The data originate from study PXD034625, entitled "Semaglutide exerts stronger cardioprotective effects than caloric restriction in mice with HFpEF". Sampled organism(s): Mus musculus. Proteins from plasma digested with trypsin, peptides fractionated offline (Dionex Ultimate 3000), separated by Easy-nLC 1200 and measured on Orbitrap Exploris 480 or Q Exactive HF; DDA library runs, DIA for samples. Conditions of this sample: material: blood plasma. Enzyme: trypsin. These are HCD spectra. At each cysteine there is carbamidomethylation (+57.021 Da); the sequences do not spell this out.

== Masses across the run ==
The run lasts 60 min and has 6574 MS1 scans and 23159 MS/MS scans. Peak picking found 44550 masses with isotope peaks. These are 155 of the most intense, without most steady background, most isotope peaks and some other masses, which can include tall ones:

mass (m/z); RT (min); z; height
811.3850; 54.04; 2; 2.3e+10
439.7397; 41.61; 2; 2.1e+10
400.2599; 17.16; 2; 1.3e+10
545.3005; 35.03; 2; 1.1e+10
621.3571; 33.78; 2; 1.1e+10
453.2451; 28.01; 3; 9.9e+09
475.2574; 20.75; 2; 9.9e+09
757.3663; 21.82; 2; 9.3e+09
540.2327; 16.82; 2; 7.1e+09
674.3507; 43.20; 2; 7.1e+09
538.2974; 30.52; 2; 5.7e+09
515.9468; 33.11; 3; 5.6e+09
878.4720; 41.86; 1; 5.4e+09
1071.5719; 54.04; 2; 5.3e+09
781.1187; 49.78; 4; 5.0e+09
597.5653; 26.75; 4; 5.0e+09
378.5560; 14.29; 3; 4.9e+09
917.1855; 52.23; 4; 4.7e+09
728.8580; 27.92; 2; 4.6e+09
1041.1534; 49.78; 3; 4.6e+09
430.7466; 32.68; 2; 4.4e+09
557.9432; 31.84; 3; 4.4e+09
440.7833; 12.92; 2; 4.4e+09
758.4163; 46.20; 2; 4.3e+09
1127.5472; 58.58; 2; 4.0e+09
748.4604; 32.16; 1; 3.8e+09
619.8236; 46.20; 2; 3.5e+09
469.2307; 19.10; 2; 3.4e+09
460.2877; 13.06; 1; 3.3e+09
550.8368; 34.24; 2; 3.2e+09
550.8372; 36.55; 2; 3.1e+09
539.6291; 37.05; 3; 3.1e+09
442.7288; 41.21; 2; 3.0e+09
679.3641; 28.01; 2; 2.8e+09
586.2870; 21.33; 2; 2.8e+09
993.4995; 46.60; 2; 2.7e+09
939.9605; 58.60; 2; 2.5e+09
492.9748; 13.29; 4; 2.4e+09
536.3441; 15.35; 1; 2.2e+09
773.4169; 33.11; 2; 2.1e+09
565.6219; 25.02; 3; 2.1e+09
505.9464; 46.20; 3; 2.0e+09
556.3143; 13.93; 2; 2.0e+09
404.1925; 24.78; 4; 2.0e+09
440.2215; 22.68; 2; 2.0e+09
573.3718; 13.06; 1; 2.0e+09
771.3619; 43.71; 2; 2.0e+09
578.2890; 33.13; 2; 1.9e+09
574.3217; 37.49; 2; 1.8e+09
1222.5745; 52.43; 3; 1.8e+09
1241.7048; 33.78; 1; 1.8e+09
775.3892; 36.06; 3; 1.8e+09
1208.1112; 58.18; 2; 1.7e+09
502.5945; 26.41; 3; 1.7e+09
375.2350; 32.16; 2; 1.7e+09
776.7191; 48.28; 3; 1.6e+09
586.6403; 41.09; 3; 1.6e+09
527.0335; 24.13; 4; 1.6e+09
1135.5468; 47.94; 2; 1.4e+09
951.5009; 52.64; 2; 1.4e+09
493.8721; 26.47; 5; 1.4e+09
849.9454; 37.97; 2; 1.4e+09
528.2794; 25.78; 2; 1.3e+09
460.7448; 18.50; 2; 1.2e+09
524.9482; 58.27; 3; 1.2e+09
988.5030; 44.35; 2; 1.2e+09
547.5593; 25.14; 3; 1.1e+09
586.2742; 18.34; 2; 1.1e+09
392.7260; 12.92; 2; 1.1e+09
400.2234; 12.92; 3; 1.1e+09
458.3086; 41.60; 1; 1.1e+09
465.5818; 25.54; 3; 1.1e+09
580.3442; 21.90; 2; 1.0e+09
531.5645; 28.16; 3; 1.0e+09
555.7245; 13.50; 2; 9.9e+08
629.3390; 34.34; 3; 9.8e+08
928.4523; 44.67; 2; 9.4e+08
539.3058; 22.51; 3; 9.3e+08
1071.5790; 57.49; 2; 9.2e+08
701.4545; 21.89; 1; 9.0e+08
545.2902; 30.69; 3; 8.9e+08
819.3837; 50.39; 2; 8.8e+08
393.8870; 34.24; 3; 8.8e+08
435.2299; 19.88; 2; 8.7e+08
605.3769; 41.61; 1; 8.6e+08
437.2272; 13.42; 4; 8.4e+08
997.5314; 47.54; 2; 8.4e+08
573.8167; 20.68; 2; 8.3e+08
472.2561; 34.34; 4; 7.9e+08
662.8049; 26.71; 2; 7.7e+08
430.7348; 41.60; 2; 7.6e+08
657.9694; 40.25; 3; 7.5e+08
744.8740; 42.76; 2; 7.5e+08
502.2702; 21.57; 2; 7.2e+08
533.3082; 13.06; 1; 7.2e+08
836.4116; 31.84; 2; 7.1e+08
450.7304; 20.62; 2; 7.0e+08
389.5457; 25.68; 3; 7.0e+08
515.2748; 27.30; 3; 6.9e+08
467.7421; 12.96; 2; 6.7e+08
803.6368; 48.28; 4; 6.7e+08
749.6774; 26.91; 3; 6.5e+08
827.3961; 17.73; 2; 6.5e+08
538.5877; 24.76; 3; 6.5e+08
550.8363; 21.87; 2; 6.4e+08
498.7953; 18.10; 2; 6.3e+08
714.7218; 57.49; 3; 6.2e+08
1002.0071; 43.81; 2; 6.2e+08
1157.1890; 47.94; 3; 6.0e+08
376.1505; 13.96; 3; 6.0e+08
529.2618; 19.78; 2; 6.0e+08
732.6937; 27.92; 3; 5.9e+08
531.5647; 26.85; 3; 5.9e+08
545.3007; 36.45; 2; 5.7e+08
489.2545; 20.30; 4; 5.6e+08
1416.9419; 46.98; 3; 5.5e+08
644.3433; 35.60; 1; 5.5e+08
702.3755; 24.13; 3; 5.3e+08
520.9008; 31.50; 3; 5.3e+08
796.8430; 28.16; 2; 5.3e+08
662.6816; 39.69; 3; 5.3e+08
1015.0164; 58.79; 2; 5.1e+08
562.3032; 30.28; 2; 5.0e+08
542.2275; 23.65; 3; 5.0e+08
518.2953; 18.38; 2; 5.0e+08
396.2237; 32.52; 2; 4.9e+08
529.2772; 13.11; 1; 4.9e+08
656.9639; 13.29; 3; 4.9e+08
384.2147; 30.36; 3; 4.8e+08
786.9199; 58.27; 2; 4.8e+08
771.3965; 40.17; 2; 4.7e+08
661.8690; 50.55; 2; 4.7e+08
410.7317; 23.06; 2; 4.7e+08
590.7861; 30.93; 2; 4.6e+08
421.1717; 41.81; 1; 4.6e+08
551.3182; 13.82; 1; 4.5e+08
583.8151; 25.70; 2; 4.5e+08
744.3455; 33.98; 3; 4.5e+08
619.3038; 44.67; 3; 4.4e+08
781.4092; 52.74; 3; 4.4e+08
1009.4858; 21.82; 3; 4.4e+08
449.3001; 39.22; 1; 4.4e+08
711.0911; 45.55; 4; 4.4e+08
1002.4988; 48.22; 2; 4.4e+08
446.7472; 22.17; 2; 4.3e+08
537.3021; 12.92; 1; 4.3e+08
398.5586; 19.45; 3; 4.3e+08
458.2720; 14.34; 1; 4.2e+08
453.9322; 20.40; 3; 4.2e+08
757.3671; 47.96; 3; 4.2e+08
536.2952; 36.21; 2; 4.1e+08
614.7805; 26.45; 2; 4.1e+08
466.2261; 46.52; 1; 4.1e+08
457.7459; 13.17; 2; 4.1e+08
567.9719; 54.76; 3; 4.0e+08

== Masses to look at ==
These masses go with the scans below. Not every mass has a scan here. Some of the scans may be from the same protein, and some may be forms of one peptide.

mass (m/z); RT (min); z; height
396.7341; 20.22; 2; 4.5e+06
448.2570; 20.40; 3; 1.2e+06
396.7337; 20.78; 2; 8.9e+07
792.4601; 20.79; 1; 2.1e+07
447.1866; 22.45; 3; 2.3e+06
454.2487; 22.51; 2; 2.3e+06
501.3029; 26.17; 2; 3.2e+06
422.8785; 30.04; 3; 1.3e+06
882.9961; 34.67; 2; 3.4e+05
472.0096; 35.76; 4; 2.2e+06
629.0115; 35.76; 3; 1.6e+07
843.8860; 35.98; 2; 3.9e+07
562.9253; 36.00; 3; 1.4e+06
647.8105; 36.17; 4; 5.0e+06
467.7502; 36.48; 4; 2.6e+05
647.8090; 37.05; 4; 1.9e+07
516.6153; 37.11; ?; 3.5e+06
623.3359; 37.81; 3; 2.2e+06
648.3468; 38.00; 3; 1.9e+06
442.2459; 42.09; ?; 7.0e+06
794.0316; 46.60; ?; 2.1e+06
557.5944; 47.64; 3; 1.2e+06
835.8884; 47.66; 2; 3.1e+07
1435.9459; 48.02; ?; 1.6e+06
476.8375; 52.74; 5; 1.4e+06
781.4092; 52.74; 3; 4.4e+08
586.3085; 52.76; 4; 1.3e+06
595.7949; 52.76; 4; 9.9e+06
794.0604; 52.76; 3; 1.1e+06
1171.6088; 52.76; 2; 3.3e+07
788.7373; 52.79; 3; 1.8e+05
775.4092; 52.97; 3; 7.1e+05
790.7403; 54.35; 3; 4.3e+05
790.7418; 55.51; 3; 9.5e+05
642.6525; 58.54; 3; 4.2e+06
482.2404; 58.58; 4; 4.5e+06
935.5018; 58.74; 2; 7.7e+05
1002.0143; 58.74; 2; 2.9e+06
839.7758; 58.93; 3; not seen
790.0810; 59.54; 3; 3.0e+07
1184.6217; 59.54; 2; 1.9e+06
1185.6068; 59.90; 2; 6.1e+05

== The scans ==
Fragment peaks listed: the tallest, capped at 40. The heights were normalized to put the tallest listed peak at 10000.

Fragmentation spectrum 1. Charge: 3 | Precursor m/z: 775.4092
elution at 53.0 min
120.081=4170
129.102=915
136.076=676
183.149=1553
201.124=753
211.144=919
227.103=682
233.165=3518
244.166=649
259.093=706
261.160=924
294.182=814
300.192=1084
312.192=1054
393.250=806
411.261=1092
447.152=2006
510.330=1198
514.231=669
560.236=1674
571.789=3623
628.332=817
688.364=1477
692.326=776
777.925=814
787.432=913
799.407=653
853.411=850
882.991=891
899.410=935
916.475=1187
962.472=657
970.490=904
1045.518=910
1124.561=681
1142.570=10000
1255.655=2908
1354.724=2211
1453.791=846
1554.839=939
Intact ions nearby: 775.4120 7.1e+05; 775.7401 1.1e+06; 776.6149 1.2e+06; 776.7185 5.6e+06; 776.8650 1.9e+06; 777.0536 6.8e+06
Explained peaks: y2 +PK at 244.166; y6 at 688.364; y7 +V at 787.432; y8 +E at 916.475; y9 +E at 1045.518; y10 +P at 1142.570; y10++ at 571.789; y11 +L at 1255.655; y11++ at 628.332; y12 +V at 1354.724; y13 +V at 1453.791; y14 +T at 1554.839; y14++ at 777.925; y16++ +PI at 882.991; b2 +LF at 261.160; b5 +DSD(-h2o) at 560.236; b9 at 970.490; y1-H2O at 129.102; y10-H2O at 1124.561; b8-H2O at 853.411; a2 at 233.165; int. PI-CO at 183.149; int. TV at 201.124; int. PI at 211.144; int. PE at 227.103; int. EE at 259.093; int. PIT-H2O at 294.182; int. TVV at 300.192; int. PIT at 312.192; int. PITV at 411.261; int. FDSD(-h2o) at 447.152; int. PITVV at 510.330; F immonium at 120.081
Putative IDs:
  LFDSD(-h2o)PITVVLPEEVSKDNPK: 35%
  LFD(-h2o)SDPITVVLPEEVSKDNPK: 35%
  LFDS(-h2o)DPITVVLPEEVSKDNPK: 15%
The doubt is over which residue is modified.
From: Clusterin (Clu, Q06890)

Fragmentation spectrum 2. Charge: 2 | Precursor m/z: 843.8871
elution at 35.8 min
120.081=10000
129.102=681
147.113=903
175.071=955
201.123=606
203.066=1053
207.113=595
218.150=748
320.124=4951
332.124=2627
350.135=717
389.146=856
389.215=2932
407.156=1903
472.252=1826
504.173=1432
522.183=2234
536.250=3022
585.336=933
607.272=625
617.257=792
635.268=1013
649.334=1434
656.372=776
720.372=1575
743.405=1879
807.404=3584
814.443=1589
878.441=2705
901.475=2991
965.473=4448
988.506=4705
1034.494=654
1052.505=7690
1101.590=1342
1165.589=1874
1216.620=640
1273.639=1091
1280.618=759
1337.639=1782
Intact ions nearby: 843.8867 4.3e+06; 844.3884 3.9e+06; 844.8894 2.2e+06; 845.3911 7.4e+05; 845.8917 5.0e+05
Explained peaks: y1 +K at 147.113; y2 +A at 218.150; y4 +GN at 389.215; y5 +M(ox) at 536.250; y6 +I at 649.334; y7 +A at 720.372; y8 +S at 807.404; y9 +A at 878.441; y10 +S at 965.473; y11 +S at 1052.505; y12 +L at 1165.589; y13 +D at 1280.618; y14 +G at 1337.639; b2 +DS at 203.066; b3 +F at 350.135; b4 +G at 407.156; b5 +D at 522.183; b6 +L at 635.268; y1-H2O at 129.102; y2-NH3 at 201.123; y5-CH4SO at 472.252; y6-CH4SO at 585.336; y7-CH4SO at 656.372; y8-CH4SO at 743.405; y9-CH4SO at 814.443; y10-CH4SO at 901.475; y11-CH4SO at 988.506; y11-H2O at 1034.494; y12-CH4SO at 1101.590; y13-CH4SO at 1216.620; y14-CH4SO at 1273.639; b3-H2O at 332.124; b4-H2O at 389.146; b5-H2O at 504.173; b6-H2O at 617.257; a2 at 175.071; a6 at 607.272; int. FGD at 320.124; F immonium at 120.081
Putative IDs:
  DSFGDLSSASAIM(ox)GNAK: 99%
From: Hemoglobin subunit beta-1 (Hbb-b1, P02088) (or a close relative)

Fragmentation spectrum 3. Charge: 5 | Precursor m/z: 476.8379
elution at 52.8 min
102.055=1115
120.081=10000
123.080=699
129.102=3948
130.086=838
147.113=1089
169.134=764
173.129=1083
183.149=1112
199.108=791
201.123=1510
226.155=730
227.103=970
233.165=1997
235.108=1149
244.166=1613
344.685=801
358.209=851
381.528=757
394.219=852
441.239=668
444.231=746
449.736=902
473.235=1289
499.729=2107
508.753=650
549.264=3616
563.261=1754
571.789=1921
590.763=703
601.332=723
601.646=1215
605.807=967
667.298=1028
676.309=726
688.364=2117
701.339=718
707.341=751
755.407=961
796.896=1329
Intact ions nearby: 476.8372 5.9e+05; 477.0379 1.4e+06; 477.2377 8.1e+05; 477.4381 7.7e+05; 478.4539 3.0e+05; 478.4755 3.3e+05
Explained peaks: y1 +K at 147.113; y2 +P at 244.166; y3 +N at 358.209; y4 +D at 473.235; y5 +K at 601.332; y6 +S at 688.364; y6++ at 344.685; y7++ +V at 394.219; y10++ +PE(ca)E at 590.763; y14++ at 796.896; y16+++ +PI at 601.646; y19+++ +DSD at 707.341; y1-H2O at 129.102; y1-NH3 at 130.086; y2-H2O at 226.155; y8-H2O++ at 449.736; a2 at 233.165; int. TV-CO at 173.129; int. TV at 201.123; E immonium at 102.055; F immonium at 120.081
Putative IDs:
  LFDSDPITVVLPEEVSKDNPK + a calcium ion in place of two protons (+37.947 Da) (site open): 90%
From: Clusterin (Clu, Q06890)

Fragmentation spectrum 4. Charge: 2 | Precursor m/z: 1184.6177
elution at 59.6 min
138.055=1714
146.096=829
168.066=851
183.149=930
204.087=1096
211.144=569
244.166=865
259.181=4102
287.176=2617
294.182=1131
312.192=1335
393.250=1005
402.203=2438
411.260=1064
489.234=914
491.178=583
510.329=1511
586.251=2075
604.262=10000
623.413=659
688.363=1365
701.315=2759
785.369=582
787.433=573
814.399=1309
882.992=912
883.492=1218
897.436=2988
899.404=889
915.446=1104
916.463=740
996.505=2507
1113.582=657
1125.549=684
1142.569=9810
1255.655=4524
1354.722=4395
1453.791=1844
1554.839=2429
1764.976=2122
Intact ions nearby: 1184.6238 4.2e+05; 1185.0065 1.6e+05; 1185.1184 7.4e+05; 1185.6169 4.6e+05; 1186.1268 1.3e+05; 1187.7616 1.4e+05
Explained peaks: y2 +PK at 244.166; y6 at 688.363; y7 +V at 787.433; y10 +PEE at 1142.569; y11 +L at 1255.655; y12 +V at 1354.722; y13 +V at 1453.791; y14 +T at 1554.839; y16 +PI at 1764.976; y16++ at 882.992; b2 +(+26)-LF at 287.176; b3 +D at 402.203; b4 +S at 489.234; b5 +D at 604.262; b6 +P at 701.315; b7 +I at 814.399; b8 +T at 915.446; b10 +VV at 1113.582; y10-NH3 at 1125.549; b5-H2O at 586.251; b8-H2O at 897.436; b9-H2O at 996.505; a2 at 259.181; int. PI-CO at 183.149; int. PI at 211.144; int. PIT-H2O at 294.182; int. PIT at 312.192; int. PITV at 411.260; int. PITVV at 510.329; int. PITVVL at 623.413; y16++ iso1 at 883.492
Putative IDs:
  (+26)-LFDSDPITVVLPEEVSKDNPK: 90%
From: Clusterin (Clu, Q06890)

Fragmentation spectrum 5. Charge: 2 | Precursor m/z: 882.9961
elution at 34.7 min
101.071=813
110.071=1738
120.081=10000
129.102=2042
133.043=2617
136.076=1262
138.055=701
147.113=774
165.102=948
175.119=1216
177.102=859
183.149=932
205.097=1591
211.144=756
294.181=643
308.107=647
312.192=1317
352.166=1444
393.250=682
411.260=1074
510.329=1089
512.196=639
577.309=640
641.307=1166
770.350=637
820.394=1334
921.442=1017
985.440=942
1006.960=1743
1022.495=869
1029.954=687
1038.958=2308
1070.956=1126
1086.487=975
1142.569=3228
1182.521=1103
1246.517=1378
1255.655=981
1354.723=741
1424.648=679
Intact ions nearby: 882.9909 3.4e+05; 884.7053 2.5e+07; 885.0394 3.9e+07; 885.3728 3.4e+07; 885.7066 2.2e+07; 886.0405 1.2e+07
Compared with scan 4, this peptide measures about 603.24 Da lighter. The peaks in common include scan 4's y10, y11 and y12. Moved by the same mass: scan 4's b10 to 510.329 (b5 here).
Explained peaks: y1 +K at 147.113; y10 at 1142.569; y11 +L at 1255.655; y12 +V at 1354.723; b2 +PI at 211.144; b3 +T at 312.192; b4 +V at 411.260; b5 +V at 510.329; y1-H2O at 129.102; b3-H2O at 294.181; b4-H2O at 393.250; a2 at 183.149
Putative IDs:
  PITVVLPEEVSKDNPK: 90%
From: Clusterin (Clu, Q06890)

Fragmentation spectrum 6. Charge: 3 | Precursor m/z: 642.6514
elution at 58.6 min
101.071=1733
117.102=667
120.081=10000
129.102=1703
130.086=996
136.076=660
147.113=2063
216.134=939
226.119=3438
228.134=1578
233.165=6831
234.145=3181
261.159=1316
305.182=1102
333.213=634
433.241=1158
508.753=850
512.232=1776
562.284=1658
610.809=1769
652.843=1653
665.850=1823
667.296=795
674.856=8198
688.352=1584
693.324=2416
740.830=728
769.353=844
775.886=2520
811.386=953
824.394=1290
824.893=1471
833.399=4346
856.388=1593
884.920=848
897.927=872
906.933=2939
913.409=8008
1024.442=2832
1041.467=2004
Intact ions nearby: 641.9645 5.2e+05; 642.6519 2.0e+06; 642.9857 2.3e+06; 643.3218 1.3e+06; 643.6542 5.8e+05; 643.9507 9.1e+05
Explained peaks: y1 +K at 147.113; y2 +S at 234.145; y3 +V at 333.213; y6 +PEE at 688.352; y14++ at 775.886; y15++ +D at 833.399; y16++ +F at 906.933; b2 +LF at 261.159; y1-H2O at 129.102; y1-NH3 at 130.086; y2-H2O at 216.134; y15-H2O++ at 824.394; y15-NH3++ at 824.893; y16-H2O++ at 897.927; a2 at 233.165; F immonium at 120.081
Putative IDs:
  LFDSDPITVVLPEEVSK + a calcium ion in place of two protons (+37.947 Da) (site open): 40%
From: Clusterin (Clu, Q06890), if the peptide is right

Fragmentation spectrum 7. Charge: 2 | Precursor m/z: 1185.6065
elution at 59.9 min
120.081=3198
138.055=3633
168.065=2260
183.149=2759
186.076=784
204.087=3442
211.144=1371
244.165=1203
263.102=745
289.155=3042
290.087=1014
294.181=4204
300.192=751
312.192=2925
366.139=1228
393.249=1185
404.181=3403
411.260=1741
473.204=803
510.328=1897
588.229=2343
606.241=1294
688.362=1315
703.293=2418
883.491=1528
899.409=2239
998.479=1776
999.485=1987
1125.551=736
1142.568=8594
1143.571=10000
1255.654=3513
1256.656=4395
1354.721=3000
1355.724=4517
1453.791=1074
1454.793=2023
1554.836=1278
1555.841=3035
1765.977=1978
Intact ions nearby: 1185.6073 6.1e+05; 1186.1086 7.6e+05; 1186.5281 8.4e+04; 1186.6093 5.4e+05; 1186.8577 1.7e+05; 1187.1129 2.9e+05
Compared with scan 4, the neutral mass is about 1.98 Da heavier. Recurring here: that scan's y2, y6, y10, y11, y12, y13 and y14. Moved by the same mass: that scan's b2 to 289.155, b3 to 404.181, b5 to 606.241, b6 to 703.293.
Explained peaks: y2 +PK at 244.165; y6 at 688.362; y10 at 1142.568; y11 +L at 1255.654; y12 +V at 1354.721; y13 +V at 1453.791; y14 +T at 1554.836; b2 +(fo)-LF at 289.155; b3 +D at 404.181; b5 +SD at 606.241; b6 +P at 703.293; y10-NH3 at 1125.551; b4-H2O at 473.204; b5-H2O at 588.229; b8-H2O at 899.409; b9-H2O at 998.479; int. PI-CO at 183.149; int. PI at 211.144; int. FD at 263.102; int. PIT-H2O at 294.181; int. TVV at 300.192; int. PIT at 312.192; int. PITV at 411.260; int. PITVV at 510.328; F immonium at 120.081; b9-H2O iso1 at 999.485; y10 iso1 at 1143.571; y11 iso1 at 1256.656; y12 iso1 at 1355.724
Putative IDs:
  (fo)-LFDSDPITVVLPEEVSKDNPK: 85%
From: Clusterin (Clu, Q06890)

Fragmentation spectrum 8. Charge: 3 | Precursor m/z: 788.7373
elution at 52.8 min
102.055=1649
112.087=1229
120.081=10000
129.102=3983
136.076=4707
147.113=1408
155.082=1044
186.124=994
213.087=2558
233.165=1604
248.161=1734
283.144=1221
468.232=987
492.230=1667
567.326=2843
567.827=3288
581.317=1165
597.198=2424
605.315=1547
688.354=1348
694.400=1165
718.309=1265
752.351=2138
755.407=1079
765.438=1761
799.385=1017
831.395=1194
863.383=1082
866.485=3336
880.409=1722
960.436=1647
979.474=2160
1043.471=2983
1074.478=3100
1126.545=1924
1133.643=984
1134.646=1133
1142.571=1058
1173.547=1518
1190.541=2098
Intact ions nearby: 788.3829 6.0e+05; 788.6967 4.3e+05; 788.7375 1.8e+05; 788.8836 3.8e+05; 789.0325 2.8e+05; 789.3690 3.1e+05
Explained peaks: y1 +K at 147.113; y6 at 688.354; y10 at 1142.571; y1-H2O at 129.102; a2 at 233.165; E immonium at 102.055; F immonium at 120.081
Putative IDs:
  LFDSDPITVVLPEEVSKDNPK + a sodium ion in place of a proton (+21.982 Da) (site open): 40%
From: Clusterin (Clu, Q06890), if the peptide is right

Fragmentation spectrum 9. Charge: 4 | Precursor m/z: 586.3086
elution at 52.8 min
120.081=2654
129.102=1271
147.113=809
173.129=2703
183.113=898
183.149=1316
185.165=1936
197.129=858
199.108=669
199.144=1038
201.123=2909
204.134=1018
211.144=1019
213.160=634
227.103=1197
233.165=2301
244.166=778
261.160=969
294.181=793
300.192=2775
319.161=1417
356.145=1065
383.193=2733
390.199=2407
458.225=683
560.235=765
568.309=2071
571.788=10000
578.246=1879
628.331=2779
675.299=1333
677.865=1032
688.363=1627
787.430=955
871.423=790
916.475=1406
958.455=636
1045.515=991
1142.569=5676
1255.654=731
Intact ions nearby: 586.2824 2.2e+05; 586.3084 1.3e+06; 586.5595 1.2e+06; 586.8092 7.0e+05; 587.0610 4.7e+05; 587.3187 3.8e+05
Relative to scan 4, the neutral mass is about 26.02 Da lighter. Recurring here: that scan's y2, y6, y7, y10 and y11. Shifted by that mass: scan 4's b2 to 261.160, b5 to 578.246, b6 to 675.299.
Explained peaks: y1 +K at 147.113; y2 +P at 244.166; y6 at 688.363; y7 +V at 787.430; y8 +E at 916.475; y9 +E at 1045.515; y10 +P at 1142.569; y10++ at 571.788; y11 +L at 1255.654; y11++ at 628.331; y12++ +V at 677.865; b2 +LF at 261.160; b5 +DSD at 578.246; b6 +P at 675.299; y1-H2O at 129.102; b5-H2O at 560.235; b8-H2O at 871.423; a2 at 233.165; int. TV-CO at 173.129; int. TV-H2O at 183.113; int. PI-CO at 183.149; int. VL-CO at 185.165; int. PE-CO at 199.108; int. VV at 199.144; int. TV at 201.123; int. PI at 211.144; int. VL at 213.160; int. PE at 227.103; int. TVV at 300.192; int. PEE at 356.145; F immonium at 120.081
Putative IDs:
  LFDSDPITVVLPEEVSKDNPK: 99%
From: Clusterin (Clu, Q06890)

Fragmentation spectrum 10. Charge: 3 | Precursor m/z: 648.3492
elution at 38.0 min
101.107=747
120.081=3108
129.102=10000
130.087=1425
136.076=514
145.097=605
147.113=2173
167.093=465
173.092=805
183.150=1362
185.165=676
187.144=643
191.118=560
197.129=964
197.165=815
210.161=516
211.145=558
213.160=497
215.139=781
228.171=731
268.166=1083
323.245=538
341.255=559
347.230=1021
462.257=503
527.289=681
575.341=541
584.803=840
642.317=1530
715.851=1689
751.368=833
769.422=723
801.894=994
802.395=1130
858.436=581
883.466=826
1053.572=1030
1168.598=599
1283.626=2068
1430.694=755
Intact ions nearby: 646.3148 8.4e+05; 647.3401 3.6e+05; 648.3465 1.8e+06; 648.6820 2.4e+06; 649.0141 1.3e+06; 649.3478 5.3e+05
Explained peaks: y1 +K at 147.113; y3 +SL at 347.230; y4 +D at 462.257; y5 +L at 575.341; y11 at 1283.626; y11++ at 642.317; y12 +F at 1430.694; y12++ at 715.851; y13++ +A at 751.368; y14++ +T at 801.894; y15++ +I at 858.436; b2 +KV at 228.171; b3 +I at 341.255; y1-H2O at 129.102; y1-NH3 at 130.087; b2-H2O at 210.161; b2-NH3 at 211.145; b3-H2O at 323.245; a1 at 101.107; int. TA-CO at 145.097; int. TA at 173.092; int. VI-CO at 185.165; int. IT-CO at 187.144; int. IT-H2O at 197.129; int. VI at 213.160; int. IT at 215.139; F immonium at 120.081; y14++ iso1 at 802.395
Putative IDs:
  KVITAFNDDLNHLDSLK: 95%
From: a variant or close relative of Hemoglobin subunit beta-1 (Hbb-b1, P02088)

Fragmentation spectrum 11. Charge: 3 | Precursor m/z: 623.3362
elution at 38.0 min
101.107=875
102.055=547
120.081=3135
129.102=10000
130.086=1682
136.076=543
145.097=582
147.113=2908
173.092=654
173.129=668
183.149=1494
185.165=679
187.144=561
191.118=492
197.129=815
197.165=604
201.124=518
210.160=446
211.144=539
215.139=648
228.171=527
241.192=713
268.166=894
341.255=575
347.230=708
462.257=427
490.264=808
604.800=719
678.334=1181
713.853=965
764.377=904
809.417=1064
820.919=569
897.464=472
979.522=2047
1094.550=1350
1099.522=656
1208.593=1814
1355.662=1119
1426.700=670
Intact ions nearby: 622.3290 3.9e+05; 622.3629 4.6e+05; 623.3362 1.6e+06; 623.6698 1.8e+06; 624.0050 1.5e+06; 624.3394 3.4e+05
Explained peaks: y1 +K at 147.113; y3 +SL at 347.230; y4 +D at 462.257; y7 +N(-nh3)HL at 809.417; y9 +GL at 979.522; y9++ at 490.264; y10 +D at 1094.550; y11 +N at 1208.593; y11++ at 604.800; y12 +F at 1355.662; y12++ at 678.334; y13 +A at 1426.700; y13++ at 713.853; y14++ +T at 764.377; y15++ +I at 820.919; b2 +KV at 228.171; b3 +I at 341.255; y1-H2O at 129.102; y1-NH3 at 130.086; b2-H2O at 210.160; b2-NH3 at 211.144; a1 at 101.107; int. TA-CO at 145.097; int. TA at 173.092; int. SL-CO at 173.129; int. IT-CO at 187.144; int. IT-H2O at 197.129; int. SL at 201.124; int. IT at 215.139; F immonium at 120.081
Putative IDs:
  KVITAFNDGLN(-nh3)HLDSLK: 70%
From: Hemoglobin subunit beta-1 (Hbb-b1, P02088) (or a close relative), if the peptide is right

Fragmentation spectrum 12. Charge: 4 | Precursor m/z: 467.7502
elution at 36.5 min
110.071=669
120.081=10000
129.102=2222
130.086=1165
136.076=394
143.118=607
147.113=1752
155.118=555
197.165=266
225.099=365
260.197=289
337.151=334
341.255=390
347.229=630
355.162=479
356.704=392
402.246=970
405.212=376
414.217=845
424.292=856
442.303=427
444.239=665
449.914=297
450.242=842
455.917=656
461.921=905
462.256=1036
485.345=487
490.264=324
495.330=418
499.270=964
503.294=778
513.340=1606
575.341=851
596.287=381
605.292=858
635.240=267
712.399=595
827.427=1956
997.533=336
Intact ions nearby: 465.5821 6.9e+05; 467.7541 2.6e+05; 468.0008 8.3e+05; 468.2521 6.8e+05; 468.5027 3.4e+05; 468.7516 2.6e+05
Explained peaks: y1 +K at 147.113; y2 +L at 260.197; y3 +S at 347.229; y4 +D at 462.256; y5 +L at 575.341; y6 +H at 712.399; y6++ at 356.704; y7++ +N(-nh3) at 405.212; y9++ +GL at 490.264; b3 +KVI at 341.255; b4 +T at 442.303; b5 +A at 513.340; y1-H2O at 129.102; y1-NH3 at 130.086; y11-NH3++ at 596.287; b4-H2O at 424.292; b5-H2O at 495.330; a5 at 485.345; H immonium at 110.071; F immonium at 120.081
Putative IDs:
  KVITAFNDGLN(-nh3)HLDSLK: 40%
From: Hemoglobin subunit beta-1 (Hbb-b1, P02088) (or a close relative), if the peptide is right

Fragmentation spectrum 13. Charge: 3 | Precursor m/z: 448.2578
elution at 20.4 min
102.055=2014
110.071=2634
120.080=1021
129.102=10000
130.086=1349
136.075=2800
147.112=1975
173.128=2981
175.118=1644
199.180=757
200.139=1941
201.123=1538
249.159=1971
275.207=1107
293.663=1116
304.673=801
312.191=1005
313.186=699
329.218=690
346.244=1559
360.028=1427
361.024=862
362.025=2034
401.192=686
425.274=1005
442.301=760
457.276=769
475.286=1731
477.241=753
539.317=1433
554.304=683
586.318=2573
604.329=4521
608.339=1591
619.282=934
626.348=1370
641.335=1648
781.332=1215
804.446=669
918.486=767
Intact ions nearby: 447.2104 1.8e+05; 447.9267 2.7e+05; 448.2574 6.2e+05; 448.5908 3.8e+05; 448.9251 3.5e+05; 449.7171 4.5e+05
Explained peaks: y1 +K at 147.112; y2 +K at 275.207; y3 +A at 346.244; y4 +E at 475.286; y5 +E at 604.329; y7 +SL at 804.446; b3 +KSL at 329.218; b4 +L at 442.301; b5 +N(-nh3) at 539.317; b6 +S at 626.348; y1-H2O at 129.102; y1-NH3 at 130.086; y4-H2O at 457.276; y5-H2O at 586.318; y5-H2O++ at 293.663; b3-NH3 at 312.191; b4-NH3 at 425.274; b6-H2O at 608.339; b6-H2O++ at 304.673; E immonium at 102.055
Putative IDs:
  KSLLN(-nh3)SLEEAKK: 55%
From: Clusterin (Clu, Q06890), if the peptide is right

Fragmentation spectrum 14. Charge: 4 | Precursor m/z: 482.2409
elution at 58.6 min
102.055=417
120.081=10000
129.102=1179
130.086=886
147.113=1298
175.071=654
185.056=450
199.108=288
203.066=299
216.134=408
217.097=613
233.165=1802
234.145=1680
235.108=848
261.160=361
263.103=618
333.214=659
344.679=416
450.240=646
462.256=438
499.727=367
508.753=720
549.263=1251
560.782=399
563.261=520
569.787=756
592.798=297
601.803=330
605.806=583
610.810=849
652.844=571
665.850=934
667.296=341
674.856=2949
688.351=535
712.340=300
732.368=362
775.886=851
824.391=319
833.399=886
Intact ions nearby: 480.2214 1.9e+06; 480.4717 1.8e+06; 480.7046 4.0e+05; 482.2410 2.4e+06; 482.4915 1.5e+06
Explained peaks: no ion series assigned
Putative IDs: unidentified

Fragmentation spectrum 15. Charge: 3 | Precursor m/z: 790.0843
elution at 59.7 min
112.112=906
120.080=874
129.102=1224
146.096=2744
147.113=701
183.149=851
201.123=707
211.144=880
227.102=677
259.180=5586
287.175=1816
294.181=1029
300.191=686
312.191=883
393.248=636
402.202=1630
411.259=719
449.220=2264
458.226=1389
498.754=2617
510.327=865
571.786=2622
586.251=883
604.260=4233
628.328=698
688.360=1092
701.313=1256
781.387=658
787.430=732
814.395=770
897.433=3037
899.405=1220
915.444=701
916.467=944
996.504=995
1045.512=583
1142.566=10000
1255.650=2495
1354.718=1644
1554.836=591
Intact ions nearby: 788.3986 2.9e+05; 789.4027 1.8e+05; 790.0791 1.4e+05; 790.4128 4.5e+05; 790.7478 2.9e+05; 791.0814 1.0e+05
Same neutral mass as scan 4, in a different charge state and at about the same time. Shared peaks include that scan's b7, b8, y6, y7, y10, y11, y12 and y14.
Explained peaks: y1 +K at 147.113; y6 at 688.360; y7 +V at 787.430; y8 +E at 916.467; y9 +E at 1045.512; y10 +P at 1142.566; y10++ at 571.786; y11 +L at 1255.650; y11++ at 628.328; y12 +V at 1354.718; y14 +TV at 1554.836; b2 +(+26)-LF at 287.175; b3 +D at 402.202; b5 +SD at 604.260; b6 +P at 701.313; b7 +I at 814.395; b8 +T at 915.444; y1-H2O at 129.102; b5-H2O at 586.251; b8-H2O at 897.433; b9-H2O at 996.504; a1 at 112.112; a2 at 259.180; int. PI-CO at 183.149; int. TV at 201.123; int. PI at 211.144; int. PE at 227.102; int. PIT-H2O at 294.181; int. TVV at 300.191; int. PIT at 312.191; int. PITV at 411.259; int. PITVV at 510.327; F immonium at 120.080
Putative IDs:
  (+26)-LFDSDPITVVLPEEVSKDNPK: 90%
From: Clusterin (Clu, Q06890)

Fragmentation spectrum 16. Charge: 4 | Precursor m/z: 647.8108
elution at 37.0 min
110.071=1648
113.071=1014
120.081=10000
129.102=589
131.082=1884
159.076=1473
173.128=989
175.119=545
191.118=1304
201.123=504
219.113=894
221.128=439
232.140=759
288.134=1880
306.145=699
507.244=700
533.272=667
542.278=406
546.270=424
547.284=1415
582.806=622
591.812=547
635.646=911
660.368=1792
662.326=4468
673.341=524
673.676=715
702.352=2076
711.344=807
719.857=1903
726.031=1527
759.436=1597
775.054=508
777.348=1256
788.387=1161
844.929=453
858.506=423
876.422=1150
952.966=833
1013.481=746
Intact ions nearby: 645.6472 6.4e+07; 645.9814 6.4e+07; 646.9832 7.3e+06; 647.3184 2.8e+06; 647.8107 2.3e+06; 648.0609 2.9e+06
Explained peaks: y1 +R at 175.119; y5 at 662.326; y6 +D at 777.348; y7 +V at 876.422; y8 +H at 1013.481; y8++ at 507.244; b2 +GT at 159.076; b3 +F at 306.145; b3-H2O at 288.134; a2 at 131.082; int. SL-CO at 173.128; int. FA-CO at 191.118; int. SL at 201.123; int. FA at 219.113; H immonium at 110.071; F immonium at 120.081
Putative IDs:
  GTFASLSELH(ox)CDKLHVDPENFR: 35%
From: Hemoglobin subunit beta-1 (Hbb-b1, P02088) (or a close relative), if the peptide is right

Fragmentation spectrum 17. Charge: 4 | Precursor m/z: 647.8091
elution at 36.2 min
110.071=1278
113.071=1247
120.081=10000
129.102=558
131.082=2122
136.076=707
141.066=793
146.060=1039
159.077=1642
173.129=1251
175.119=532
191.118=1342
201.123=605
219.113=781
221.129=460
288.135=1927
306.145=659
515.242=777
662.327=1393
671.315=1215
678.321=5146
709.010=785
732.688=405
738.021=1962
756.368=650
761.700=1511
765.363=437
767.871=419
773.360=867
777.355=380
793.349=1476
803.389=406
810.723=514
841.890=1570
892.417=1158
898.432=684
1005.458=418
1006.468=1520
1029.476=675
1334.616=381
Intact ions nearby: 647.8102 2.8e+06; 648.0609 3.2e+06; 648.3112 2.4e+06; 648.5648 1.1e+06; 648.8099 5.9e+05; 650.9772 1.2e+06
Explained peaks: y1 +R at 175.119; y5 at 678.321; y6 +D at 793.349; y7 +V at 892.417; y8 +H at 1029.476; y8++ at 515.242; y12++ at 773.360; y13++ +H at 841.890; y16++ +SEL at 1006.468; y16+++ at 671.315; y17+++ +L at 709.010; y18+++ +S at 738.021; y19+++ +A at 761.700; y20+++ +F at 810.723; b2 +GT at 159.077; b3 +F at 306.145; b2-H2O at 141.066; b3-H2O at 288.135; a2 at 131.082; int. SL-CO at 173.129; int. FA-CO at 191.118; int. SL at 201.123; int. FA at 219.113; H immonium at 110.071; F immonium at 120.081
Putative IDs:
  GTFASLSELHCDKLHVDP(ox)ENFR: 70%
From: Hemoglobin subunit beta-1 (Hbb-b1, P02088) (or a close relative), if the peptide is right

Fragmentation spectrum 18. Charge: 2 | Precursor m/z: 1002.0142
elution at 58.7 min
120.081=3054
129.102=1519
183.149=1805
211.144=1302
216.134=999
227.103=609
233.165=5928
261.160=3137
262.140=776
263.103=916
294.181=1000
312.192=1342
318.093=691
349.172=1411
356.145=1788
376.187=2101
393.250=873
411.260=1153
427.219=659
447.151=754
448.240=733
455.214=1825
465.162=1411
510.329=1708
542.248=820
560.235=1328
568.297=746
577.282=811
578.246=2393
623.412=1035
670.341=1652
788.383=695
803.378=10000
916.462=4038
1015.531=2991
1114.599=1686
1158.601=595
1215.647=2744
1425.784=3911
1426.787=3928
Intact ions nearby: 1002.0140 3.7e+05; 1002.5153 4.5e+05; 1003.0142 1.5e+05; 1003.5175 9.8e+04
Against scan 9, this peptide measures about 339.19 Da lighter. Shared peaks include that scan's b2 and b5. Moved by the same mass: that scan's y6 to 349.172 (y3 here), y7 to 448.240 (y4 here), y8 to 577.282 (y5 here), y10 to 803.378 (y7 here), y11 to 916.462 (y8 here).
Explained peaks: y2 +KD at 262.140; y3 +S at 349.172; y4 +V at 448.240; y5 +E at 577.282; y7 +PE at 803.378; y8 +L at 916.462; y9 +V at 1015.531; y10 +V at 1114.599; y11 +T at 1215.647; y13 +PI at 1425.784; b2 +LF at 261.160; b3 +D at 376.187; b5 +SD at 578.246; b7 +PI at 788.383; b5-H2O at 560.235; a2 at 233.165; int. PI-CO at 183.149; int. PI at 211.144; int. SK at 216.134; int. PE at 227.103; int. FD at 263.103; int. PIT-H2O at 294.181; int. PIT at 312.192; int. DSD at 318.093; int. PEE at 356.145; int. PITV at 411.260; int. DPIT at 427.219; int. PEEV at 455.214; int. FDSD at 465.162; int. PITVV at 510.329; int. PEEVS at 542.248; int. PITVVL at 623.412; int. PEEVSK at 670.341; F immonium at 120.081; y13 iso1 at 1426.787
Putative IDs:
  LFDSDPITVVLPEEVSKD: 99%
From: Clusterin (Clu, Q06890)

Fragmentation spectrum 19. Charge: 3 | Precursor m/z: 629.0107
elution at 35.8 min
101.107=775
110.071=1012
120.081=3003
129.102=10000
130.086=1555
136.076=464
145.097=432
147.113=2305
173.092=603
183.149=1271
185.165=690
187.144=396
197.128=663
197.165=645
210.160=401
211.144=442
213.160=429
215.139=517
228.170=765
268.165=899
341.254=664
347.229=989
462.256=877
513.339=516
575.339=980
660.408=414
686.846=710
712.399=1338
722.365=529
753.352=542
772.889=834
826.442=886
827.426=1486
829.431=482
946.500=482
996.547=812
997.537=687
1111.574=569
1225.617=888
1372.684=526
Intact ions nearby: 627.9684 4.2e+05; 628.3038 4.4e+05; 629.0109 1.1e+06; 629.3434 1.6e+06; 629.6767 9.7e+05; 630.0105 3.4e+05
Explained peaks: y1 +K at 147.113; y3 +SL at 347.229; y4 +D at 462.256; y5 +L at 575.339; y6 +H at 712.399; y7 +N at 826.442; y9 +GL at 996.547; y10 +D at 1111.574; y11 +N at 1225.617; y12 +F at 1372.684; y12++ at 686.846; y13++ +A at 722.365; y14++ +T at 772.889; y15++ +I at 829.431; b2 +KV at 228.170; b3 +I at 341.254; b5 +TA at 513.339; b6 +F at 660.408; b9 +NDG at 946.500; y1-H2O at 129.102; y1-NH3 at 130.086; b2-H2O at 210.160; b2-NH3 at 211.144; a1 at 101.107; int. TA-CO at 145.097; int. TA at 173.092; int. VI-CO at 185.165; int. IT-CO at 187.144; int. IT-H2O at 197.128; int. VI at 213.160; int. IT at 215.139; H immonium at 110.071; F immonium at 120.081
Putative IDs:
  KVITAFNDGLNHLDSLK: 99%
From: Hemoglobin subunit beta-1 (Hbb-b1, P02088) (or a close relative)

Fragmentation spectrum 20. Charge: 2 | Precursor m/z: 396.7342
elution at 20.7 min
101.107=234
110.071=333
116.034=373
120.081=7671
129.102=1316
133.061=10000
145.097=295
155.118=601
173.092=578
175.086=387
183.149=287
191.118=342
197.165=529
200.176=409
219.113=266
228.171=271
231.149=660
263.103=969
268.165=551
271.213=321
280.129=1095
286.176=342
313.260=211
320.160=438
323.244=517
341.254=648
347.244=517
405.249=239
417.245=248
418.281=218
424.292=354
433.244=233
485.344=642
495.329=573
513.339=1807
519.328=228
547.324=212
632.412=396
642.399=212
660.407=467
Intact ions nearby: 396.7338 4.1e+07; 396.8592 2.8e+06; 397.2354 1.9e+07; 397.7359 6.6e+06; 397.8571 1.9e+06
Against scan 19, the neutral mass is about 1092.56 Da lighter. Shared peaks include scan 19's b2, b3, b5 and b6. Shifted by that mass: that scan's y11 to 133.061 (y1 here), y12 to 280.129 (y2 here).
Explained peaks: y1 +N at 133.061; y2 +F at 280.129; b2 +KV at 228.171; b3 +I at 341.254; b5 +TA at 513.339; b6 +F at 660.407; y1-NH3 at 116.034; y2-NH3 at 263.103; b3-H2O at 323.244; b4-H2O at 424.292; b5-H2O at 495.329; b6-H2O at 642.399; a1 at 101.107; a2 at 200.176; a3 at 313.260; a5 at 485.344; a6 at 632.412; int. TA-CO at 145.097; int. TA at 173.092; int. AF-CO at 191.118; int. AF at 219.113; int. ITA-H2O at 268.165; int. ITA at 286.176; int. TAF at 320.160; int. ITAF at 433.244; F immonium at 120.081
Putative IDs:
  KVITAFN: 90%
From: Hemoglobin subunit beta-1 (Hbb-b1, P02088) (or a close relative)

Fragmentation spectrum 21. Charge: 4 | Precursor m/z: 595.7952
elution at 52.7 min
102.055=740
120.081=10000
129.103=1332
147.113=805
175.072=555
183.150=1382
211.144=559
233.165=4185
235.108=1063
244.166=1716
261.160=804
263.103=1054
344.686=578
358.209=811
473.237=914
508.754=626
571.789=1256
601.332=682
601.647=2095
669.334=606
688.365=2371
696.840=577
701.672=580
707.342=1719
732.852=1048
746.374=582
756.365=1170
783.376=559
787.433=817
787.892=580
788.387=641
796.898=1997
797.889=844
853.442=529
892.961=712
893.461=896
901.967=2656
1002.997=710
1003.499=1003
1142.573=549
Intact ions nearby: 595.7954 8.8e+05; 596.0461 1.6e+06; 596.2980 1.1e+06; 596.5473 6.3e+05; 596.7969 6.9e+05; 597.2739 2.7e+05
The same neutral mass and time as scan 3, whose y3, y4, y5, y6, y6++, y14++, y16+++ and y19+++ are here too. So this is probably the same peptide, though this scan can't settle it alone.
Explained peaks: no ion series assigned
Putative IDs: no reliable match

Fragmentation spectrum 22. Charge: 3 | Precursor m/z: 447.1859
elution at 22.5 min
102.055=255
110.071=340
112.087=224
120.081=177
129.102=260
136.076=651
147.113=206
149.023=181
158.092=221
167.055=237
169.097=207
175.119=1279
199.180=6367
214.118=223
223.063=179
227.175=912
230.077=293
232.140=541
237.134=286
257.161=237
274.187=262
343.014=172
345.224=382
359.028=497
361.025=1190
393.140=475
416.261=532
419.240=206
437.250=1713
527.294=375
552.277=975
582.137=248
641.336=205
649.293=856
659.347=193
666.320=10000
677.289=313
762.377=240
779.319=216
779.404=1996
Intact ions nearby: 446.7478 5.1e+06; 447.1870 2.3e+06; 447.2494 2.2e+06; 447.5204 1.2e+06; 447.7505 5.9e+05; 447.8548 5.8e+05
Explained peaks: y1 +R at 175.119; y2 +G at 232.140; y3 +L at 345.224; y4 +A at 416.261; y7 +GGE at 659.347; b2 +VN at 214.118; b5 +AD(fe)E at 582.137; y1-NH3 at 158.092; y5-H2O at 527.294; y7-H2O at 641.336; a3 at 257.161; E immonium at 102.055; R-NH3 immonium at 112.087
Putative IDs:
  VNADEVGGEALGR with an iron(III) ion in place of three protons (+52.911 Da) (unlocalised): 40%
From: a variant or close relative of Hemoglobin subunit beta-1 (Hbb-b1, P02088), if the peptide is right

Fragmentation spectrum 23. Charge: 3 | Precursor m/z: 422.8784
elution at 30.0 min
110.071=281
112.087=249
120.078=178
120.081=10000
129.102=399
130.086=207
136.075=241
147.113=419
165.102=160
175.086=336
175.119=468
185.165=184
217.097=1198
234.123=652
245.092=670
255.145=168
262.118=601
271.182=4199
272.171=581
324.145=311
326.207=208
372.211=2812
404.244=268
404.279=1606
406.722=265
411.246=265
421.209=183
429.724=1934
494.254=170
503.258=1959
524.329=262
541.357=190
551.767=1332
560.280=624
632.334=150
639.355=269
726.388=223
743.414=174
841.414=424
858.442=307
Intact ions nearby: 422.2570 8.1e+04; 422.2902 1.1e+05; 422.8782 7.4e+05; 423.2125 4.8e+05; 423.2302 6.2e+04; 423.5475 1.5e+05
Explained peaks: no ion series assigned
Putative IDs: none found

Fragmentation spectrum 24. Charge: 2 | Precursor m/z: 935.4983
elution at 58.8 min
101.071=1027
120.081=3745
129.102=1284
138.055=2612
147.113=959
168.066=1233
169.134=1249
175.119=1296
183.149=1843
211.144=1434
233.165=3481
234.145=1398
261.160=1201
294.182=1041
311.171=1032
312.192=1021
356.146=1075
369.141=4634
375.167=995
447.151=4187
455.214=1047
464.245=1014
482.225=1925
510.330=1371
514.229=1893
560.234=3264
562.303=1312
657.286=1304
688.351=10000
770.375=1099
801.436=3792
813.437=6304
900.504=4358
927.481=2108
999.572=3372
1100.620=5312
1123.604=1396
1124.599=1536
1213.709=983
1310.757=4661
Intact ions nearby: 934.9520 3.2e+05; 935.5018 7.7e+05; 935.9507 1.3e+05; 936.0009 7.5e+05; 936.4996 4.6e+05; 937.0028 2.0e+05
Explained peaks: y1 +K at 147.113; y2 +S at 234.145; y6 at 688.351; y7 +L at 801.436; y8 +V at 900.504; y9 +V at 999.572; y10 +T at 1100.620; y11 +I at 1213.709; y12 +P at 1310.757; b2 +LF at 261.160; b5 +DSD(-h2o) at 560.234; b6 +P at 657.286; b7 +I at 770.375; y1-H2O at 129.102; a2 at 233.165; int. PI-CO at 183.149; int. PI at 211.144; int. PIT-H2O at 294.182; int. PIT at 312.192; int. PEE at 356.146; int. FDSD(-h2o) at 447.151; int. PEEV at 455.214; int. PITVV at 510.330; F immonium at 120.081
Putative IDs:
  LFDSD(-h2o)PITVVLPEEVSK: 40%
  LFD(-h2o)SDPITVVLPEEVSK: 35%
  LFDS(-h2o)DPITVVLPEEVSK: 15%
The doubt is over which residue is modified.
From: Clusterin (Clu, Q06890)

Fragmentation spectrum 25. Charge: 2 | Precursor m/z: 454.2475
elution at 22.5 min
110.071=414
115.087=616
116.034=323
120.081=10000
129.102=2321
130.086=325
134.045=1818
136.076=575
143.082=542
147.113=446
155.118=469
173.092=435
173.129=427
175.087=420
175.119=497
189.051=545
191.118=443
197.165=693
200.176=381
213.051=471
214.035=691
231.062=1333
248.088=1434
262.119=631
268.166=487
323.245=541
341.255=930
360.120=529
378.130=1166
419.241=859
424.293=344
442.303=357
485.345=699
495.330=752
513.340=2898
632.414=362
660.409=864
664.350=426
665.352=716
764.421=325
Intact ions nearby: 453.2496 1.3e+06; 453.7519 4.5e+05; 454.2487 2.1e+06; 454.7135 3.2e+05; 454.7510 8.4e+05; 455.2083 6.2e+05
Against scan 20, this peptide measures about 115.03 Da heavier. Shared peaks include that scan's b3, b5 and b6. Moved by the same mass: that scan's y1 to 248.088 (y2 here).
Explained peaks: y1 +D at 134.045; y2 +N at 248.088; b3 +KVI at 341.255; b4 +T at 442.303; b5 +A at 513.340; b6 +F at 660.409; y1-H2O at 116.034; y2-NH3 at 231.062; y3-NH3 at 378.130; b3-H2O at 323.245; b4-H2O at 424.293; b5-H2O at 495.330; a2 at 200.176; a5 at 485.345; a6 at 632.414; int. TA at 173.092; int. FN at 262.119; F immonium at 120.081
Putative IDs:
  KVITAFND: 99%
From: Hemoglobin subunit beta-1 (Hbb-b1, P02088) (or a close relative)

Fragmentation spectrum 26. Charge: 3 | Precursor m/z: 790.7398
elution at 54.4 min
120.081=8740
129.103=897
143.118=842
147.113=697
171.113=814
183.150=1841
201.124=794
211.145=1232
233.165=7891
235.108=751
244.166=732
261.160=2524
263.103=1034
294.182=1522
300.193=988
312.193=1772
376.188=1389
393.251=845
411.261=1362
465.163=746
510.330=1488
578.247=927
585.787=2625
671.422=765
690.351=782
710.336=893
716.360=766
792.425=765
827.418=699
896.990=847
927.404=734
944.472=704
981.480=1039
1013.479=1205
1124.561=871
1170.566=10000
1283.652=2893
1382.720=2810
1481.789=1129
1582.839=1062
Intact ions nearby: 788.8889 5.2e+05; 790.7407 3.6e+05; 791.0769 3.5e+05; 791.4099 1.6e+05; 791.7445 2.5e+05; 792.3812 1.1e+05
Relative to scan 9, this peptide measures about 27.99 Da heavier. Shared peaks include scan 9's b2, b5, y1 and y2. Moved by the same mass, divided by the ion's charge: scan 9's y6 to 716.360, y8 to 944.472, y10 to 1170.566, y10++ to 585.787, y11 to 1283.652.
Explained peaks: y1 +K at 147.113; y2 +P at 244.166; y6 at 716.360; y8 +EV at 944.472; y10 +PE at 1170.566; y10++ at 585.787; y11 +L at 1283.652; y12 +V at 1382.720; y13 +V at 1481.789; y14 +T at 1582.839; y16++ +PI at 896.990; b2 +LF at 261.160; b3 +D at 376.188; b5 +SD at 578.247; y1-H2O at 129.103; a2 at 233.165; int. PI-CO at 183.150; int. TV at 201.124; int. PI at 211.145; int. FD-CO at 235.108; int. FD at 263.103; int. PIT-H2O at 294.182; int. TVV at 300.193; int. PIT at 312.193; int. PITV at 411.261; int. FDSD at 465.163; int. PITVV at 510.330; F immonium at 120.081
Putative IDs:
  LFDSDPITVVLPEEVS(fo)KDNPK: 85%
From: Clusterin (Clu, Q06890)

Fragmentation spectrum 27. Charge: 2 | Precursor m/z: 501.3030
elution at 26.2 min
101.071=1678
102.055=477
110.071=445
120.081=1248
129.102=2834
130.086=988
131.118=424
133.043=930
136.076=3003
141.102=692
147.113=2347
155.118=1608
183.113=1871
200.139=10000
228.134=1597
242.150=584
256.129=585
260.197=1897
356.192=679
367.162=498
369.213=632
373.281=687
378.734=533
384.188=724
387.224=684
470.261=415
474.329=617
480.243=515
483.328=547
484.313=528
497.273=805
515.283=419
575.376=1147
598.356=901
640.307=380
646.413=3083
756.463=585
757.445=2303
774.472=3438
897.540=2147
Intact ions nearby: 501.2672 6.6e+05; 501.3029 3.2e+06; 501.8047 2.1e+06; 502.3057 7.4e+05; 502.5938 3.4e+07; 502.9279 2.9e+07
Explained peaks: y1 +K at 147.113; y2 +I at 260.197; y3 +I at 373.281; y4 +T at 474.329; y5 +T at 575.376; y6 +A at 646.413; y7 +Q at 774.472; b2 +NL at 228.134; b3 +Q at 356.192; y1-H2O at 129.102; y1-NH3 at 130.086; y7-H2O at 756.463; y7-NH3 at 757.445; y7-H2O++ at 378.734; a2 at 200.139; int. LQ at 242.150; int. ATTI at 387.224; Q immonium at 101.071
Putative IDs:
  NLQATTIIK: 99%
From: Alpha-fetoprotein (Afp, P02772)

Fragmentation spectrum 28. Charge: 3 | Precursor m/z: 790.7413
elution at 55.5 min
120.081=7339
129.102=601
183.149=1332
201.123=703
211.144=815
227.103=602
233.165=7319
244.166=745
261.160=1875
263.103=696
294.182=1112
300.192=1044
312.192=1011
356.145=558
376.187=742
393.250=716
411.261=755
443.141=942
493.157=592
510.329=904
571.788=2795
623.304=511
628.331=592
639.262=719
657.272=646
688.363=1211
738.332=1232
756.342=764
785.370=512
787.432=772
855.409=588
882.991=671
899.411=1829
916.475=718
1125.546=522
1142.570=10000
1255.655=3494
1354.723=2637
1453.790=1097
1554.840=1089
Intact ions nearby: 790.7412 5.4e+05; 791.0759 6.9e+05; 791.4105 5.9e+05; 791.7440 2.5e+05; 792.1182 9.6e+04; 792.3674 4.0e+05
Same neutral mass as scan 7, at another charge, but 4 min earlier. A modification may sit on another residue here, which would move the fragments between the two sites. Shared peaks include scan 7's y2, y6, y10, y11, y12, y13 and y14.
Explained peaks: y2 +PK at 244.166; y6 at 688.363; y7 +V at 787.432; y8 +E at 916.475; y10 +PE at 1142.570; y10++ at 571.788; y11 +L at 1255.655; y11++ at 628.331; y12 +V at 1354.723; y13 +V at 1453.790; y14 +T at 1554.840; y16++ +PI at 882.991; b2 +LF at 261.160; b3 +D at 376.187; y1-H2O at 129.102; y10-NH3 at 1125.546; b8-H2O at 899.411; a2 at 233.165; int. PI-CO at 183.149; int. TV at 201.123; int. PI at 211.144; int. PE at 227.103; int. FD at 263.103; int. PIT-H2O at 294.182; int. TVV at 300.192; int. PIT at 312.192; int. PEE at 356.145; int. PITV at 411.261; int. DS(fo)DP at 443.141; int. FDS(fo)D at 493.157; int. PITVV at 510.329; F immonium at 120.081
Putative IDs:
  LFDS(fo)DPITVVLPEEVSKDNPK: 85%
From: Clusterin (Clu, Q06890)

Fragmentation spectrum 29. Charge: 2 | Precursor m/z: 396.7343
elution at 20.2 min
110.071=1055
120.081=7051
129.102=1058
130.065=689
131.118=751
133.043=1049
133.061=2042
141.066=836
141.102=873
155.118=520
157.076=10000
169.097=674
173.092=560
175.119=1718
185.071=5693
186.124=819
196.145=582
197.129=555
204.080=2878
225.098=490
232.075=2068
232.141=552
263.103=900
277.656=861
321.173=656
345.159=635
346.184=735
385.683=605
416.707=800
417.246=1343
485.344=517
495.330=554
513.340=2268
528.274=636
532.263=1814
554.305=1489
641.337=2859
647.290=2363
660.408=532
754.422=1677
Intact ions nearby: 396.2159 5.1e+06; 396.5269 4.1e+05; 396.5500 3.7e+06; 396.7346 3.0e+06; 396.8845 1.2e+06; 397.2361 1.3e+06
Explained peaks: no ion series assigned
Putative IDs: unassigned

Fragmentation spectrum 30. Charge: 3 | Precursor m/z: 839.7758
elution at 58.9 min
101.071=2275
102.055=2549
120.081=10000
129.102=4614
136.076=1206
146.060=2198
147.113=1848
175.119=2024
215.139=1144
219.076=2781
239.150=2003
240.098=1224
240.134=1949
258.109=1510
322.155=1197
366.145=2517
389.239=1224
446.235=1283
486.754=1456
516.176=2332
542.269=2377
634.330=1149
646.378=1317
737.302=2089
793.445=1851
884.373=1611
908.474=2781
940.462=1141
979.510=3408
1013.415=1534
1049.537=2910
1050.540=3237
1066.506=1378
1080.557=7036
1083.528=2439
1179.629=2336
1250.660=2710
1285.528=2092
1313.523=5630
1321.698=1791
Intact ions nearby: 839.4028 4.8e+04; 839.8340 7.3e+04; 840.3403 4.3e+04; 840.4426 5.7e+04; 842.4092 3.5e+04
Explained peaks: y1 +K at 147.113; y3 +LE at 389.239; y6 +SGL at 646.378; y7 +F at 793.445; y8 +D at 908.474; y9 +A at 979.510; y10 +T at 1080.557; y11 +V at 1179.629; y12 +A at 1250.660; y13 +A at 1321.698; b9 at 1083.528; b9++ at 542.269; b11++ +LA at 634.330; y1-H2O at 129.102; b2-H2O at 239.150; b2-NH3 at 240.134; b2-H2O++ at 120.081; b9-NH3 at 1066.506; a1 at 101.071; int. LT at 215.139; int. EQ-H2O at 240.098; int. EQ at 258.109; E immonium at 102.055
Putative IDs:
  QKPELTEEQLAAVTADFSGLLEK: 99%
From: Alpha-fetoprotein (Afp, P02772)

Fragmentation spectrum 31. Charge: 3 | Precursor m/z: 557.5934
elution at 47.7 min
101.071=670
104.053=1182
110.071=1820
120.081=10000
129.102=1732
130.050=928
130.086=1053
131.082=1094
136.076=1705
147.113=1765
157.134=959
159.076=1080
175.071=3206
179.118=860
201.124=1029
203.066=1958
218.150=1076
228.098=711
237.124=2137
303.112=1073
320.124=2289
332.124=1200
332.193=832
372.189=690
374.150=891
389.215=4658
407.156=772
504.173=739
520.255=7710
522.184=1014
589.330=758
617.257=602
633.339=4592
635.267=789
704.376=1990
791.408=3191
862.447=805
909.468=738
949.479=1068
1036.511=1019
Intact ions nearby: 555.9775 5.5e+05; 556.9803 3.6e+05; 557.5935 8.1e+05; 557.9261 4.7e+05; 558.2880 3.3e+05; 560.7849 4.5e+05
Against scan 2, this peptide measures about 16.00 Da lighter. The peaks in common include that scan's b2, b4, b5, b6, y1, y2 and y4. Shifted by that mass: scan 2's y5 to 520.255, y6 to 633.339, y7 to 704.376, y8 to 791.408, y9 to 862.447.
Explained peaks: y1 +K at 147.113; y2 +A at 218.150; y3 +N at 332.193; y4 +G at 389.215; y5 +M at 520.255; y6 +I at 633.339; y7 +A at 704.376; y8 +S at 791.408; y9 +A at 862.447; y10 +S at 949.479; y11 +S at 1036.511; b2 +DS at 203.066; b4 +FG at 407.156; b5 +D at 522.184; b6 +L at 635.267; y1-H2O at 129.102; y1-NH3 at 130.086; y2-NH3 at 201.124; y4-NH3 at 372.189; b3-H2O at 332.124; b5-H2O at 504.173; b6-H2O at 617.257; a2 at 175.071; int. SA-CO at 131.082; int. SA at 159.076; int. MGN at 303.112; int. FGD at 320.124; int. MGNA at 374.150; M immonium at 104.053; F immonium at 120.081
Putative IDs:
  DSFGDLSSASAIMGNAK: 99%
From: Hemoglobin subunit beta-1 (Hbb-b1, P02088) (or a close relative)

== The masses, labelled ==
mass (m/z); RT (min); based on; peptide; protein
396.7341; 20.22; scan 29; unlabelled; -
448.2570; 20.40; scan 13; KSLLN(-nh3)SLEEAKK (uncertain); Clu, if the peptide is right
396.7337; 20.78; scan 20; KVITAFN; Hbb-b1 (or a close relative)
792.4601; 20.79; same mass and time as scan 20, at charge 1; KVITAFN; Hbb-b1 (or a close relative)
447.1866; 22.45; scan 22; VNADEVGGEALGR plus an iron(III) ion in place of three protons (+52.911 Da), site not determined (only a guess); a variant or close relative of Hbb-b1, if the peptide is right
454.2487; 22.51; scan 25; KVITAFND; Hbb-b1 (or a close relative)
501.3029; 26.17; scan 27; NLQATTIIK; Afp
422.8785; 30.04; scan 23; unlabelled; -
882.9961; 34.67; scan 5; PITVVLPEEVSKDNPK; Clu
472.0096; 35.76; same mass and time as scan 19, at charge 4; KVITAFNDGLNHLDSLK; Hbb-b1 (or a close relative)
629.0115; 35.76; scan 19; KVITAFNDGLNHLDSLK; Hbb-b1 (or a close relative)
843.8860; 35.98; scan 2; DSFGDLSSASAIM(ox)GNAK; Hbb-b1 (or a close relative)
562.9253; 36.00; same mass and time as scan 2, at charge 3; DSFGDLSSASAIM(ox)GNAK; Hbb-b1 (or a close relative)
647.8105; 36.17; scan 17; GTFASLSELHCDKLHVDP(ox)ENFR (uncertain); Hbb-b1 (or a close relative), if the peptide is right
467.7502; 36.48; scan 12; KVITAFNDGLN(-nh3)HLDSLK (only a guess); Hbb-b1 (or a close relative), if the peptide is right
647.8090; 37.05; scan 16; GTFASLSELH(ox)CDKLHVDPENFR (only a guess); Hbb-b1 (or a close relative), if the peptide is right
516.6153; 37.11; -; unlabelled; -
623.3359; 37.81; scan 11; KVITAFNDGLN(-nh3)HLDSLK (uncertain); Hbb-b1 (or a close relative), if the peptide is right
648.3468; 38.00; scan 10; KVITAFNDDLNHLDSLK; a variant or close relative of Hbb-b1
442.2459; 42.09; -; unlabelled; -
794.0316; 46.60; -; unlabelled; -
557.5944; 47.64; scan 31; DSFGDLSSASAIMGNAK; Hbb-b1 (or a close relative)
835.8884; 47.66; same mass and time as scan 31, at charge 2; DSFGDLSSASAIMGNAK; Hbb-b1 (or a close relative)
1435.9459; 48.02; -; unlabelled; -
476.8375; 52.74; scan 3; LFDSDPITVVLPEEVSKDNPK and a calcium ion in place of two protons (+37.947 Da), position not fixed by the fragments; Clu
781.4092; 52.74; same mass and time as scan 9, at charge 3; LFDSDPITVVLPEEVSKDNPK; Clu
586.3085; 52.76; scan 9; LFDSDPITVVLPEEVSKDNPK; Clu
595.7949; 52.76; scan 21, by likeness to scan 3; LFDSDPITVVLPEEVSKDNPK, carrying a calcium ion in place of two protons (+37.947 Da) at an undetermined site; Clu
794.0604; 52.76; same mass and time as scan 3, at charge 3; LFDSDPITVVLPEEVSKDNPK with a calcium ion in place of two protons (+37.947 Da) (unlocalised); Clu
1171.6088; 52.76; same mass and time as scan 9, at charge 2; LFDSDPITVVLPEEVSKDNPK; Clu
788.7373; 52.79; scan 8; LFDSDPITVVLPEEVSKDNPK with a sodium ion in place of a proton (+21.982 Da); the site is not settled (only a guess); Clu, if the peptide is right
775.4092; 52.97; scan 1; LFDSD(-h2o)PITVVLPEEVSKDNPK (site uncertain); Clu
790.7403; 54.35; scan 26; LFDSDPITVVLPEEVS(fo)KDNPK; Clu
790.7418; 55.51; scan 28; LFDS(fo)DPITVVLPEEVSKDNPK; Clu
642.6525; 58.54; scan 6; LFDSDPITVVLPEEVSK + a calcium ion in place of two protons (+37.947 Da) (site open) (only a guess); Clu, if the peptide is right
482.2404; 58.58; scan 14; unlabelled; -
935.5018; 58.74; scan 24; LFDSD(-h2o)PITVVLPEEVSK (site uncertain); Clu
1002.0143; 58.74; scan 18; LFDSDPITVVLPEEVSKD; Clu
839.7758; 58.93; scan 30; QKPELTEEQLAAVTADFSGLLEK; Afp
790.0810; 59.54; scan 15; (+26)-LFDSDPITVVLPEEVSKDNPK; Clu
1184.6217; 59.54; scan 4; (+26)-LFDSDPITVVLPEEVSKDNPK; Clu
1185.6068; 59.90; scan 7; (fo)-LFDSDPITVVLPEEVSKDNPK; Clu

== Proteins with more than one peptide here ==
- Scans 1, 3, 4, 5, 7, 9, 15, 18, 24, 26 and 28: 4 peptides of Clusterin (Clu, Q06890). These scans cover residues 408-428 of its 448 residues. Scans 6, 8 and 13 may belong here too.
- Scans 2, 10, 19, 20, 25 and 31: 5 peptides of Hemoglobin subunit beta-1 (Hbb-b1, P02088) or of its close relatives. Scans 11, 12, 16, 17 and 22 may belong here too.
- Scans 27 and 30: 2 peptides of Alpha-fetoprotein (Afp, P02772). These scans cover residues 230-238 and 555-577 of its 605 residues.